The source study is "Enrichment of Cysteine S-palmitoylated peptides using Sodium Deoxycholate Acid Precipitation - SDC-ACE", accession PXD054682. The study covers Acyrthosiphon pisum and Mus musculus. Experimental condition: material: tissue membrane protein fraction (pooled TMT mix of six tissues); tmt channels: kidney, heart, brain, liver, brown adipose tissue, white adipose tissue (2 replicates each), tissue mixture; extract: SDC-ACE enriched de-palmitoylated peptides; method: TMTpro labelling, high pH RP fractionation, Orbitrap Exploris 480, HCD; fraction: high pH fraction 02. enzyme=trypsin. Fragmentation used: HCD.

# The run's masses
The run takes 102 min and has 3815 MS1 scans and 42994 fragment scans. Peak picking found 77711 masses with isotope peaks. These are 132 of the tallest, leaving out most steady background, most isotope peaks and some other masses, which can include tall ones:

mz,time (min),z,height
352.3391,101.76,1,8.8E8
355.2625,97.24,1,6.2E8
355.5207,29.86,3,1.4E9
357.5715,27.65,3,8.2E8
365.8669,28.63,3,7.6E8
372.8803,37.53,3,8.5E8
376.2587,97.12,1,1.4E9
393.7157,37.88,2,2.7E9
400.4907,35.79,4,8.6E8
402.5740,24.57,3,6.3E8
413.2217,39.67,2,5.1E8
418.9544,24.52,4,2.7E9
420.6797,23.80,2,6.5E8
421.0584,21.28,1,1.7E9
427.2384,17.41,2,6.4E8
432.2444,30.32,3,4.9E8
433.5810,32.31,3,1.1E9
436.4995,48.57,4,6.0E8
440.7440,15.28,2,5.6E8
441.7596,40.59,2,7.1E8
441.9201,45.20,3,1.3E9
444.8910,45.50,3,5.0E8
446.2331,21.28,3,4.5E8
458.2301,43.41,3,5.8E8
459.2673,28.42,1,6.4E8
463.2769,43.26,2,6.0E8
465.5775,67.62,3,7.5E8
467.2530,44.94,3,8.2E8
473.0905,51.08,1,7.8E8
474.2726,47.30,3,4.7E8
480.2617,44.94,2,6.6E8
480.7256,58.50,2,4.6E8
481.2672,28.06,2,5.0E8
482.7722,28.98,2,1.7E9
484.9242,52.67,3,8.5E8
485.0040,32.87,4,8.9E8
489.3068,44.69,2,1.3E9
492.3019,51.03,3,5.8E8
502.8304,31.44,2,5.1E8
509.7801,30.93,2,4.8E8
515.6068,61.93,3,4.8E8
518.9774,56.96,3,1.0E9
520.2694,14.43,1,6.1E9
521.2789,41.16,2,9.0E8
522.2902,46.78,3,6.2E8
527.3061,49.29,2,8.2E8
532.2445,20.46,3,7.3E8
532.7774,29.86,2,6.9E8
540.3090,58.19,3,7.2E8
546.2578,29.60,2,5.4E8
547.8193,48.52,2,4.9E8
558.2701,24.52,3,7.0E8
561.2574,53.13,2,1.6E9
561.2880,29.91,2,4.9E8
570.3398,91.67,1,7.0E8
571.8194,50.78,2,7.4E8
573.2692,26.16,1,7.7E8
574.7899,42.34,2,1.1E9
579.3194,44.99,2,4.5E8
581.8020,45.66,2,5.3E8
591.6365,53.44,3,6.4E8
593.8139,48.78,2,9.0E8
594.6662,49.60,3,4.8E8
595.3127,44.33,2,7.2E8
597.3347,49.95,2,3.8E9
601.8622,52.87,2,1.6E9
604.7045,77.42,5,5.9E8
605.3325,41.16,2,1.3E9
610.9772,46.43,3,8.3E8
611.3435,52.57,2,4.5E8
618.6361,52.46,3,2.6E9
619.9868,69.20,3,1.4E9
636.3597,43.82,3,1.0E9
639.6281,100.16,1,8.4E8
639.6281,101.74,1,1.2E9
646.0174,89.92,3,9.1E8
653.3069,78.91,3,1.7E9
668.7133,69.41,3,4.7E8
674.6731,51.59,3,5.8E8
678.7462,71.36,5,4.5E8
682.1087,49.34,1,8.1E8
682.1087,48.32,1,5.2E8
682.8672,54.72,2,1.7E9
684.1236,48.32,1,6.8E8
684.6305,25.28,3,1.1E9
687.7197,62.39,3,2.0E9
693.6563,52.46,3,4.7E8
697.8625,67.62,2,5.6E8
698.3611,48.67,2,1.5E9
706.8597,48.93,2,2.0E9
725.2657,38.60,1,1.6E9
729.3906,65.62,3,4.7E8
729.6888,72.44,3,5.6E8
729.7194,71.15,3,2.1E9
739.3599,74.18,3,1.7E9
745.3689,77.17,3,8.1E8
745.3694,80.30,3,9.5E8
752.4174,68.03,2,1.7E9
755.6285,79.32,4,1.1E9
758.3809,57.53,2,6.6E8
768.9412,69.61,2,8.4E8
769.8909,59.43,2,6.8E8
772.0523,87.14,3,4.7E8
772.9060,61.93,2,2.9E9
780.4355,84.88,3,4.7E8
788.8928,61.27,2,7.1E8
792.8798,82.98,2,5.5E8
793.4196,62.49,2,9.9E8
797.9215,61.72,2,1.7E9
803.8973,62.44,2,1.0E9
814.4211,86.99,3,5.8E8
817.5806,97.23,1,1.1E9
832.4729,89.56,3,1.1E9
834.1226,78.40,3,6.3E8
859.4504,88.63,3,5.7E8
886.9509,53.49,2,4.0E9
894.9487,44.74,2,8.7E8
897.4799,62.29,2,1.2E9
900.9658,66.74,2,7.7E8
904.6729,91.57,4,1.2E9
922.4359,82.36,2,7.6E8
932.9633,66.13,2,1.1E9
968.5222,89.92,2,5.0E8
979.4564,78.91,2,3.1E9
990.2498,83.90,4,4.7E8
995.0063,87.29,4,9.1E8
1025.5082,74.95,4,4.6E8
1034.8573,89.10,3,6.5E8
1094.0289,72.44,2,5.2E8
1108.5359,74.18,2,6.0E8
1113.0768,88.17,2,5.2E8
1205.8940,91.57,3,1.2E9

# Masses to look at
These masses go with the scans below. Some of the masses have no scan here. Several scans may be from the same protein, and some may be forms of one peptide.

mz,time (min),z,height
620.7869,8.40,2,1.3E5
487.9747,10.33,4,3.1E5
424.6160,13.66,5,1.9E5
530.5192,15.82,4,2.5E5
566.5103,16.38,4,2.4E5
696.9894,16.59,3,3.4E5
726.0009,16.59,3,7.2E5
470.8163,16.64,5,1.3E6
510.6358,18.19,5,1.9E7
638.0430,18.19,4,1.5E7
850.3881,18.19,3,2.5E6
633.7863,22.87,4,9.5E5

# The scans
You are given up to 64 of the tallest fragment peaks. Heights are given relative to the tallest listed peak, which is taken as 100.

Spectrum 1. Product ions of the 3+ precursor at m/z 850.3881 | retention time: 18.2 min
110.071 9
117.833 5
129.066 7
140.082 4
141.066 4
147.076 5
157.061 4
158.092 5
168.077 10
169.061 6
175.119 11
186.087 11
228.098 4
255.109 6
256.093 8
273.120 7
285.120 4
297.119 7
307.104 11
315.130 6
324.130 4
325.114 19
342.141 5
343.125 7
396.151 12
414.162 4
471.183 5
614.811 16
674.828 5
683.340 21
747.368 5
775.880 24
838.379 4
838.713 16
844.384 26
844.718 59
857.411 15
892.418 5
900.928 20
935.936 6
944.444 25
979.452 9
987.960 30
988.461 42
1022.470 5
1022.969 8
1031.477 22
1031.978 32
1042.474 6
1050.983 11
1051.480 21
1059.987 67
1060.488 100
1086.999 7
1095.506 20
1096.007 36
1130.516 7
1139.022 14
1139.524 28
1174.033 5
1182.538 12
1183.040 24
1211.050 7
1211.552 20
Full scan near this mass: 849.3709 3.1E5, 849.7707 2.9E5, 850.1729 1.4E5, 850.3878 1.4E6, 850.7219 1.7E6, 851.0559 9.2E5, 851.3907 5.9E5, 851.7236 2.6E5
Peak identities:
y21^2+i	1060.488
y21^2	1059.987
prec-NH3^3	844.718
y19^2+i	988.461
y22^2+i	1096.007
y20^2+i	1031.978
y19^2	987.960
y23^2+i	1139.524
prec-H2O^3	844.384
y18^2	944.444
y24^2+i	1183.040
y15^2	775.880
y20^2	1031.477
y13^2	683.340
y21-NH3^2	1051.480
y22^2	1095.506
y17^2	900.928
y12^2	614.811
y16^2	857.411
y23^2	1139.022
y24^2	1182.538
y1	175.119
b2	186.087
y21-H2O^2	1050.983
b2-H2O	168.077
y19-NH3^2	979.452
immonium H	110.071
b3-NH3	256.093
y20-NH3^2	1022.969
b3	273.120
y23-NH3^2	1130.516
b4-NH3	343.125
y25^2	1211.050
y22-NH3^2	1086.999
AG internal	129.066
b3-H2O	255.109
y18-NH3^2	935.936
b2-NH3	169.061
a2	158.092
b6-NH3	471.183
y24-NH3^2	1174.033
y17-NH3^2	892.418
b4-H2O	342.141
y13-NH3^2	674.828
y14^2	747.368
y20-H2O^2	1022.470
b5-NH3	414.162
Proposed peptide: QGSSAGSSSSYGQHGSGSRQSLGHSR
Conf.: near certain, 99%

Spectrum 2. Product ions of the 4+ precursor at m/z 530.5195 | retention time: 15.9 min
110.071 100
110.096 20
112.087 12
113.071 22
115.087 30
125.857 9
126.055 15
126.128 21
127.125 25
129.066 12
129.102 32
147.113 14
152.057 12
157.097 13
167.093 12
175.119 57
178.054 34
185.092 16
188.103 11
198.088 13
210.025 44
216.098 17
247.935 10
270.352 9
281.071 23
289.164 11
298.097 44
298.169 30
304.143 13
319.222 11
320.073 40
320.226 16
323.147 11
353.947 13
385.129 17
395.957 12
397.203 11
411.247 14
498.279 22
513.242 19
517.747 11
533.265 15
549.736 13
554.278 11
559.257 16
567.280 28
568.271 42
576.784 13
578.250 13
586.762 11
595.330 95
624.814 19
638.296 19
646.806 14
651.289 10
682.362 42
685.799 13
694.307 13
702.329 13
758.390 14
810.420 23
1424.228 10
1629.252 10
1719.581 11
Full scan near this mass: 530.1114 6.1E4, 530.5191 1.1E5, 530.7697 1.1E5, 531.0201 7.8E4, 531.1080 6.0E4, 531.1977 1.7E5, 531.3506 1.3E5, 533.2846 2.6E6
Peak identities:
immonium H	110.071
y5	595.330
y1	175.119
y6	682.362
b12-H2O^2	568.271
y5^2	298.169
y7	810.420
y4	498.279
b2	216.098
b13-NH3^2	646.806
y3	411.247
b2-H2O	198.088
immonium R-NH3	112.087
y7-NH3^2	397.203
y5-H2O^2	289.164
a2	188.103
Proposed peptide: QSLGHGRQ(deam)GSGSRQSPSHVR
Conf.: long shot, 35%
Close rivals: QSLGHGRQGSGSRQ(deam)SPSHVR - long shot, 30%; QSLGHGRQGSGSRQSPSHVR with an M+1 precursor - long shot, 20%

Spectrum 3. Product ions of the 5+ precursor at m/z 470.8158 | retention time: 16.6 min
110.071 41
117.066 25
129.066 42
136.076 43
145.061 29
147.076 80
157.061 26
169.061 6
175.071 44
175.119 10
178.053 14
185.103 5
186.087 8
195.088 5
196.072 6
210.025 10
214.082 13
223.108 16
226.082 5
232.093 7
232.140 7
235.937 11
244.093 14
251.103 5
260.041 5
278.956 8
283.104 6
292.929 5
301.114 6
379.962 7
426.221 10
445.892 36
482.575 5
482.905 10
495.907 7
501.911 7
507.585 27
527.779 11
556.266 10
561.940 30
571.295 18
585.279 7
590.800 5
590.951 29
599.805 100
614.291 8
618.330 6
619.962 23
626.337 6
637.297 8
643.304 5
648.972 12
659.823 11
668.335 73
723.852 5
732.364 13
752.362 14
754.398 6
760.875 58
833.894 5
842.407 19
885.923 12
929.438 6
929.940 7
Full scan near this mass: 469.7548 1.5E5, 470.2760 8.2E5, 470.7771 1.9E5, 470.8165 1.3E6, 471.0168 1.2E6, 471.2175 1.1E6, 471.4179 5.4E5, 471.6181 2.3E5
Peak identities:
y12^2	599.805
a2	147.076
y13^2	668.335
y15^2	760.875
b2	175.071
immonium Y	136.076
immonium H	110.071
y13^3	445.892
y16^3	561.940
y17^3	590.951
SG internal	145.061
y15^3	507.585
b2-H2O	157.061
SG-CO internal	117.066
y18^3	619.962
y16^2	842.407
y11^2	571.295
SY-CO internal	223.108
b3-H2O	244.093
y15-NH3^2	752.362
SSG-H2O internal	214.082
y14^2	732.364
y17^2	885.923
y19^3	648.972
y10^2	527.779
y13-NH3^2	659.823
y4	426.221
y1	175.119
GQ internal	186.087
y18^2+i	929.940
SSG internal	232.093
y2	232.140
b4-H2O	301.114
y6	626.337
y7	754.398
y18^2	929.438
y14-NH3^2	723.852
y3^2	185.103
SY internal	251.103
y12-H2O^2	590.800
y16-NH3^2	833.894
HG internal	195.088
Proposed peptide: SSSGSSSSYGQHGSGSRQSLGHGR
Conf.: near certain, 99%

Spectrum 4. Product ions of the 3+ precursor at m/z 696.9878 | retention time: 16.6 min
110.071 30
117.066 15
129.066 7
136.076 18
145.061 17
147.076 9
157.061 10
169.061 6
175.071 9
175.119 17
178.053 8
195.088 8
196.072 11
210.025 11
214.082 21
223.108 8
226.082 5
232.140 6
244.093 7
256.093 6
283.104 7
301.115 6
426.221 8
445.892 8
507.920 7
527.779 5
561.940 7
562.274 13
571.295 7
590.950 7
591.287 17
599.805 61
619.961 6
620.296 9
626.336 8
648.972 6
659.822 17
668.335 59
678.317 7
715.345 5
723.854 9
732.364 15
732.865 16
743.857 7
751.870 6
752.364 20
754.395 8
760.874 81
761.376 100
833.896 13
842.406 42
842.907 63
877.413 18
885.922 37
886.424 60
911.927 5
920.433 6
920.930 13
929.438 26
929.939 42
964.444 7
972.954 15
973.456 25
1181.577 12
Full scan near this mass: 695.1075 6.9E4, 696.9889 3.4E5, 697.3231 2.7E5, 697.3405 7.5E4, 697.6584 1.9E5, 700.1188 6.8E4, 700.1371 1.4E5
Against scan 3, the neutral mass is about 261.10 Da lighter. The peaks in common include scan 3's y13^2, y14^2, y15^2, y16^2, y17^2, y18^2, y18^3 and y19^3.
Peak identities:
y15^2+i	761.376
y15^2	760.874
y16^2+i	842.907
y12^2	599.805
y17^2+i	886.424
y13^2	668.335
y18^2+i	929.939
y16^2	842.406
y17^2	885.922
immonium H	110.071
y18^2	929.438
y19^2+i	973.456
b3-H2O	214.082
y15-NH3^2	752.364
immonium Y	136.076
y17-NH3^2	877.413
y13-NH3^2	659.822
y12-NH3^2	591.287
b2	145.061
y1	175.119
y14^2+i	732.865
y14^2	732.364
y19^2	972.954
a2	117.066
y16-NH3^2	833.896
y18-NH3^2	920.930
y12-NH3	1181.577
SS-H2O internal	157.061
SS internal	175.071
SS-CO internal	147.076
y18^3+i	620.296
y14-NH3^2	723.854
y7	754.395
y6	626.336
HG internal	195.088
y4	426.221
y19-NH3^2	964.444
y11^2	571.295
y2	232.140
y19^3	648.972
y15-H2O^2	751.870
b4-H2O	301.115
y18-H2O^2	920.433
y18^3	619.961
y10^2	527.779
Proposed peptide: GSSSSYGQHGSGSRQSLGHGR
Conf.: near certain, 99%

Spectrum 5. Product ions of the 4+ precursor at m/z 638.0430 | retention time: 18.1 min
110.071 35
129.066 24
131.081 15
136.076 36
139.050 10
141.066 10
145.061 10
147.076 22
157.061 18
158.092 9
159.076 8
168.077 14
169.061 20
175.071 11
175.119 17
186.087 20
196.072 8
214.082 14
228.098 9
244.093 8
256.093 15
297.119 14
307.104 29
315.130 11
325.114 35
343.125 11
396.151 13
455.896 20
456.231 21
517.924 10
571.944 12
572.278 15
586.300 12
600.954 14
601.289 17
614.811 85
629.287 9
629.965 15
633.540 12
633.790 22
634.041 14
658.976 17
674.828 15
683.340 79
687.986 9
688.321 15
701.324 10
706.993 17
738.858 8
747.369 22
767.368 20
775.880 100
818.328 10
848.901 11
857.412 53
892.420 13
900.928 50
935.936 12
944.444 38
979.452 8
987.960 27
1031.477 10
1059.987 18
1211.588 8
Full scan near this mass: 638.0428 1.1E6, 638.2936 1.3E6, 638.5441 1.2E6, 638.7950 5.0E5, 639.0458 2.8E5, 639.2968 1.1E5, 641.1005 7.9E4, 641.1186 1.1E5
The same neutral mass as scan 1, in a different charge state and at about the same time. Recurring here: that scan's y14^2, y15^2, y16^2, y17^2, y18^2, y19^2, y20^2 and y21^2.
Peak identities:
y15^2	775.880
y12^2	614.811
y13^2	683.340
y16^2	857.412
y17^2	900.928
y18^2	944.444
immonium Y	136.076
immonium H	110.071
y19^2	987.960
AG internal	129.066
y14^2	747.369
prec-NH3^4	633.790
SS-CO internal	147.076
y4	456.231
b2	186.087
y13^3	455.896
b2-NH3	169.061
y21^2	1059.987
SS-H2O internal	157.061
y1	175.119
y19^3	658.976
y21^3	706.993
y17^3+i	601.289
y16^3+i	572.278
y20^3+i	688.321
y13-NH3^2	674.828
b3-NH3	256.093
y18^3	629.965
SA-CO internal	131.081
b2-H2O	168.077
prec-NH3^4+i	634.041
y17^3	600.954
y17-NH3^2	892.420
prec-H2O^4	633.540
y11^2	586.300
y16^3	571.944
y18-NH3^2	935.936
SS internal	175.071
b4-NH3	343.125
y16-NH3^2	848.901
GS internal	145.061
y20^2	1031.477
SA-H2O internal	141.066
b10-H2O	818.328
y20^3	687.986
a2	158.092
y12-NH3	1211.588
y14-NH3^2	738.858
y19-NH3^2	979.452
SA internal	159.076
Proposed peptide: QGSSAGSSSSYGQHGSGSRQSLGHSR
Conf.: near certain, 99%

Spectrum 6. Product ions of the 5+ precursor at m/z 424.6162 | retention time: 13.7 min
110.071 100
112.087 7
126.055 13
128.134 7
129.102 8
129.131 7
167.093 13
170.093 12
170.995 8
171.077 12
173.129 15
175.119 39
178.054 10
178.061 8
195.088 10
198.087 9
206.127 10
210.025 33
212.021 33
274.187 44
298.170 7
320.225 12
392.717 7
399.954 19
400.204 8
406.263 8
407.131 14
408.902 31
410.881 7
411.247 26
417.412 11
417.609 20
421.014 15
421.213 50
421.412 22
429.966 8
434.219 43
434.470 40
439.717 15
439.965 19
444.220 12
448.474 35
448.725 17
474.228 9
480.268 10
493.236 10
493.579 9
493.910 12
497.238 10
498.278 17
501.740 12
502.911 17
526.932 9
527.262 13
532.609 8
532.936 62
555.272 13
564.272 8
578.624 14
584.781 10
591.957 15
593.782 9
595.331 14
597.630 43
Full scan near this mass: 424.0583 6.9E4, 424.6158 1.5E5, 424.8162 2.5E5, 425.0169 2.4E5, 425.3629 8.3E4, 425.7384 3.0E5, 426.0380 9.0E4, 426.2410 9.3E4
Peak identities:
immonium H	110.071
y15^3	532.936
prec-NH3^5	421.213
y2	274.187
y17^3	597.630
y1	175.119
y3	411.247
prec-NH3^5+i	421.412
y4	498.278
prec-H2O^5	421.014
y5	595.331
y16^3	578.624
GH-CO internal	167.093
GH internal	195.088
y4-H2O	480.268
y3^2	206.127
b2-H2O	198.087
y11^3	400.204
y5^2	298.170
immonium R-NH3	112.087
Proposed peptide: QSLGHGRQGSGSRQ(deam)SPSHVR
Conf.: toss-up, 40%
Close rivals: QSLGHGRQ(deam)GSGSRQSPSHVR - long shot, 35%; Q(deam)SLGHGRQGSGSRQSPSHVR - long shot, 5%

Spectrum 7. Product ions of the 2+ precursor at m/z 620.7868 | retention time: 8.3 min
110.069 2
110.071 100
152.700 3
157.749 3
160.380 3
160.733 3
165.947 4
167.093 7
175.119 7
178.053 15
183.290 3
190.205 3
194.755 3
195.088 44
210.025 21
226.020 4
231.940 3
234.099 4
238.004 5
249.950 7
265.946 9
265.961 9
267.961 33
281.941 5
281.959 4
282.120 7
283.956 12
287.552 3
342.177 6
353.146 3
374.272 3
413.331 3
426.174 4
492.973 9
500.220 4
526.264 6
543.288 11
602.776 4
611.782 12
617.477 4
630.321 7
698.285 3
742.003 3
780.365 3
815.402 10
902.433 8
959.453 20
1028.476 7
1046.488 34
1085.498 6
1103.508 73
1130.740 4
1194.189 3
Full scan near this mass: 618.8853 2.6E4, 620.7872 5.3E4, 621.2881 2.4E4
Peak identities:
immonium H	110.071
y12	1103.508
b2	195.088
y11	1046.488
y10	959.453
prec-H2O^2	611.782
y5	543.288
y8	815.402
y9	902.433
a2	167.093
b3	282.120
y11-H2O	1028.476
y1	175.119
y6	630.321
y3-NH3	342.177
y12-H2O	1085.498
y5-NH3	526.264
b5	426.174
b8	698.285
Proposed peptide: HGSGSGQSPSPSR
Conf.: near certain, 99%

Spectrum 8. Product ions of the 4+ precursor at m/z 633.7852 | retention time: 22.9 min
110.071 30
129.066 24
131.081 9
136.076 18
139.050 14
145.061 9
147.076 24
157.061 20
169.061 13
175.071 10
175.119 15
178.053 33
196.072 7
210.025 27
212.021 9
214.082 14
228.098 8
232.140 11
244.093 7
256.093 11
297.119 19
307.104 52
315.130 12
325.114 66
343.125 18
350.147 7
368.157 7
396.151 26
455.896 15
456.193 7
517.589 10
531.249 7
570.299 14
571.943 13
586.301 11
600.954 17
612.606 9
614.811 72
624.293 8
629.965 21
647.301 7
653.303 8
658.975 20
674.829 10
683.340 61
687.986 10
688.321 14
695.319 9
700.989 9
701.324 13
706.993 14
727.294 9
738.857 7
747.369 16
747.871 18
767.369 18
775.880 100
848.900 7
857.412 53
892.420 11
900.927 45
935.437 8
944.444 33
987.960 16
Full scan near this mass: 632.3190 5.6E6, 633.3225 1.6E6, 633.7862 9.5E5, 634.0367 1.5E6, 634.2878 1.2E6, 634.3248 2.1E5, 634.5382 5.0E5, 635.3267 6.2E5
Compared with scan 1, the neutral mass is about 17.03 Da lighter. Recurring here: that scan's y12^2, y13^2, y14^2, y15^2, y16^2, y17^2, y18^2 and y19^2. Shifted by that mass: that scan's b2 to 169.061, b3 to 256.093.
Peak identities:
y15^2	775.880
y12^2	614.811
b4-H2O	325.114
y13^2	683.340
y16^2	857.412
y17^2	900.927
y18^2	944.444
immonium H	110.071
b5-H2O	396.151
AG internal	129.066
SS-CO internal	147.076
y18^3	629.965
SS-H2O internal	157.061
y19^3	658.975
y14^2+i	747.871
b4	343.125
immonium Y	136.076
y17^3	600.954
y14^2	747.369
y19^2	987.960
y13^3	455.896
y1	175.119
y20^3+i	688.321
y21^3	706.993
y16^3	571.943
b2	169.061
a4	315.130
y11^2	586.301
b3	256.093
y17-NH3^2	892.420
y15^3	517.589
y13-NH3^2	674.829
y20^3	687.986
SS internal	175.071
GS internal	145.061
a3	228.098
y18-H2O^2	935.437
y16-NH3^2	848.900
y14-NH3^2	738.857
Proposed peptide: (pyro)-QGSSAGSSSSYGQHGSGSRQSLGHSR
Conf.: near certain, 99%

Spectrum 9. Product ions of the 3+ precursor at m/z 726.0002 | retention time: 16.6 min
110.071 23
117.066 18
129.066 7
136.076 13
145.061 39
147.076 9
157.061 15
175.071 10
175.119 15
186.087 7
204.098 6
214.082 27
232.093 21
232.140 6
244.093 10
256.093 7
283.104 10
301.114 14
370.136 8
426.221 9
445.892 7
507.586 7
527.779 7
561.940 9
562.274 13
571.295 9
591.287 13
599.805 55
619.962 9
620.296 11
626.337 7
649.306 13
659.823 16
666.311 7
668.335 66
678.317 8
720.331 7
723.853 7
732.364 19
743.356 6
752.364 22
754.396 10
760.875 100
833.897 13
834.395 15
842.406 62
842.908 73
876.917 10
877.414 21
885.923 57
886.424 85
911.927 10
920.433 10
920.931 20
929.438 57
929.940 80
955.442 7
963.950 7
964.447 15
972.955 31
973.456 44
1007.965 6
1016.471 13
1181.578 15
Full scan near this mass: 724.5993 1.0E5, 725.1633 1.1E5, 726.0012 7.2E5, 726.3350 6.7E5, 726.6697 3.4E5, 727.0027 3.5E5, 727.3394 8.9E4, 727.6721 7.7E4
Against scan 4, the neutral mass is about 87.04 Da heavier. The two peak together, so the shorter may have broken off the longer in the ion source. Recurring here: that scan's y12^2, y13^2, y14^2, y15^2, y16^2, y17^2, y18^2 and y19^2. Shifted by that mass: that scan's b2 to 232.093 (b3 here).
Peak identities:
y15^2	760.875
y17^2+i	886.424
y18^2+i	929.940
y16^2+i	842.908
y13^2	668.335
y16^2	842.406
y17^2	885.923
y18^2	929.438
y12^2	599.805
y19^2+i	973.456
b2	145.061
y19^2	972.955
b3-H2O	214.082
immonium H	110.071
y15-NH3^2	752.364
y17-NH3^2	877.414
b3	232.093
y18-NH3^2	920.931
y14^2	732.364
a2	117.066
y13-NH3^2	659.823
y1	175.119
SS-H2O internal	157.061
y19-NH3^2	964.447
y12-NH3	1181.578
y16-NH3^2+i	834.395
b4-H2O	301.114
y12-NH3^2	591.287
immonium Y	136.076
y16-NH3^2	833.897
y20^2	1016.471
y7	754.396
SS internal	175.071
y17-H2O^2	876.917
y18-H2O^2	920.433
SS-CO internal	147.076
y11^2	571.295
y4	426.221
y19-H2O^2	963.950
prec-NH3^3	720.331
y14-NH3^2	723.853
GQ internal	186.087
y10^2	527.779
y6	626.337
a3	204.098
y2	232.140
y20-NH3^2	1007.965
Proposed peptide: SGSSSSYGQHGSGSRQSLGHGR
Conf.: near certain, 99%

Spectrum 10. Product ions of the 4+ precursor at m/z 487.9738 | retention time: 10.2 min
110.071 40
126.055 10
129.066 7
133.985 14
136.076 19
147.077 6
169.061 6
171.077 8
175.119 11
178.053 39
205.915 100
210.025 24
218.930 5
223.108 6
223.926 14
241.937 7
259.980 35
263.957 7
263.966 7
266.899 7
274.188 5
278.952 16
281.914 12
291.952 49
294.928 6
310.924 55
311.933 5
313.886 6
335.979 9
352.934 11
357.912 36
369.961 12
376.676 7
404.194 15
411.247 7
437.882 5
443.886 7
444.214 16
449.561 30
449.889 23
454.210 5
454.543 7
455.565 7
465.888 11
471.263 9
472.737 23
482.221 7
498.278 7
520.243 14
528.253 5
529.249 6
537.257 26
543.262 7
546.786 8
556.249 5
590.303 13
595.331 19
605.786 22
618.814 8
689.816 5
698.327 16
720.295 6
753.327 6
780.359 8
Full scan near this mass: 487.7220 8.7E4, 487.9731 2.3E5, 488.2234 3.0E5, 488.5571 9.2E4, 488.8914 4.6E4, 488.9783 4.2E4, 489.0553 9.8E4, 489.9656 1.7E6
Peak identities:
immonium H	110.071
y10^2	537.257
y9^2	472.737
y11^2	605.786
immonium Y	136.076
y13^2	698.327
y11^3	404.194
y14^3	520.243
y13^3	465.888
y1	175.119
y5	543.262
b7-H2O	720.295
y10-H2O^2	528.253
y13-NH3^2	689.816
Proposed peptide: QSSSYGQHESASRHSSGR with an M+1 precursor
Conf.: very likely, 90%

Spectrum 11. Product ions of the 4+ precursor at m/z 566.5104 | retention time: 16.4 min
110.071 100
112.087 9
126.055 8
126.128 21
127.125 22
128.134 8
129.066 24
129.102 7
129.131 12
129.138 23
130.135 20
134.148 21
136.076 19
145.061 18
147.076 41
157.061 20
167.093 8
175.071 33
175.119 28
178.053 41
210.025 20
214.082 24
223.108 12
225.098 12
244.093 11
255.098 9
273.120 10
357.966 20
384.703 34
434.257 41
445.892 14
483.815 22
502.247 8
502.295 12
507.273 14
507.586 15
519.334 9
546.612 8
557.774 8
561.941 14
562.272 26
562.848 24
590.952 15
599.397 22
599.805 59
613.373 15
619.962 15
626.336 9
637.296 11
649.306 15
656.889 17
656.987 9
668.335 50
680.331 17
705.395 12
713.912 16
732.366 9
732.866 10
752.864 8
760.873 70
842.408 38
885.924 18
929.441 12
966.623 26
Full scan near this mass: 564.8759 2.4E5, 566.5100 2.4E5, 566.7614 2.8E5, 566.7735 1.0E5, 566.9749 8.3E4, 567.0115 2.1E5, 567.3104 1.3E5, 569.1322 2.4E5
Against scan 3, the neutral mass is about 87.03 Da lighter. Recurring here: that scan's y15^2, y15^3, y16^2, y16^3, y17^2, y17^3, y18^2 and y18^3.
Peak identities:
immonium H	110.071
y15^2	760.873
y12^2	599.805
y13^2	668.335
a2	147.076
y16^2	842.408
b2	175.071
y1	175.119
y16^3+i	562.272
b3-H2O	214.082
b2-H2O	157.061
immonium Y	136.076
SG internal	145.061
y17^2	885.924
y17^3	590.952
y18^3	619.962
y15^3	507.586
y13^3	445.892
y16^3	561.941
y18^2	929.441
y14^2+i	732.866
y6	626.336
immonium R-NH3	112.087
y14^2	732.366
Proposed peptide: SSGSSSSYGQHGSGSRQSLGHGR
Conf.: very likely, 90%

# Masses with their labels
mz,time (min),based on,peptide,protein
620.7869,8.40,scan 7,HGSGSGQSPSPSR,"HRNR of Homo sapiens, a contaminant"
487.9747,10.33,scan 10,QSSSYGQHESASRHSSGR with an M+1 precursor,"HRNR of Homo sapiens, a contaminant"
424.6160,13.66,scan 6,QSLGHGRQGSGSRQ(deam)SPSHVR (only a guess),"HRNR of Homo sapiens, a contaminant, if the peptide is right"
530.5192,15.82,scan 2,QSLGHGRQ(deam)GSGSRQSPSHVR (uncertain),"HRNR of Homo sapiens, a contaminant"
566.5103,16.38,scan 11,SSGSSSSYGQHGSGSRQSLGHGR,"HRNR of Homo sapiens, a contaminant"
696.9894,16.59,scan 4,GSSSSYGQHGSGSRQSLGHGR,"HRNR of Homo sapiens, a contaminant"
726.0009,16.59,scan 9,SGSSSSYGQHGSGSRQSLGHGR,"HRNR of Homo sapiens, a contaminant"
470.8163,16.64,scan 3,SSSGSSSSYGQHGSGSRQSLGHGR,"HRNR of Homo sapiens, a contaminant"
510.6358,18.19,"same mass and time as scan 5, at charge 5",QGSSAGSSSSYGQHGSGSRQSLGHSR,"HRNR of Homo sapiens, a contaminant"
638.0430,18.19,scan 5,QGSSAGSSSSYGQHGSGSRQSLGHSR,"HRNR of Homo sapiens, a contaminant"
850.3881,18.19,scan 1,QGSSAGSSSSYGQHGSGSRQSLGHSR,"HRNR of Homo sapiens, a contaminant"
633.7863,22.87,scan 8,(pyro)-QGSSAGSSSSYGQHGSGSRQSLGHSR,"HRNR of Homo sapiens, a contaminant"

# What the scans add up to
- Scans 1, 2, 3, 4, 5, 7, 8, 9, 10 and 11: 8 peptides of Hornerin (HRNR, Q86YZ3, Homo sapiens), a common contaminant. These scans cover residues 275-311, 396-413 and 507-545 of its 2850 residues. Scan 6 may belong here too.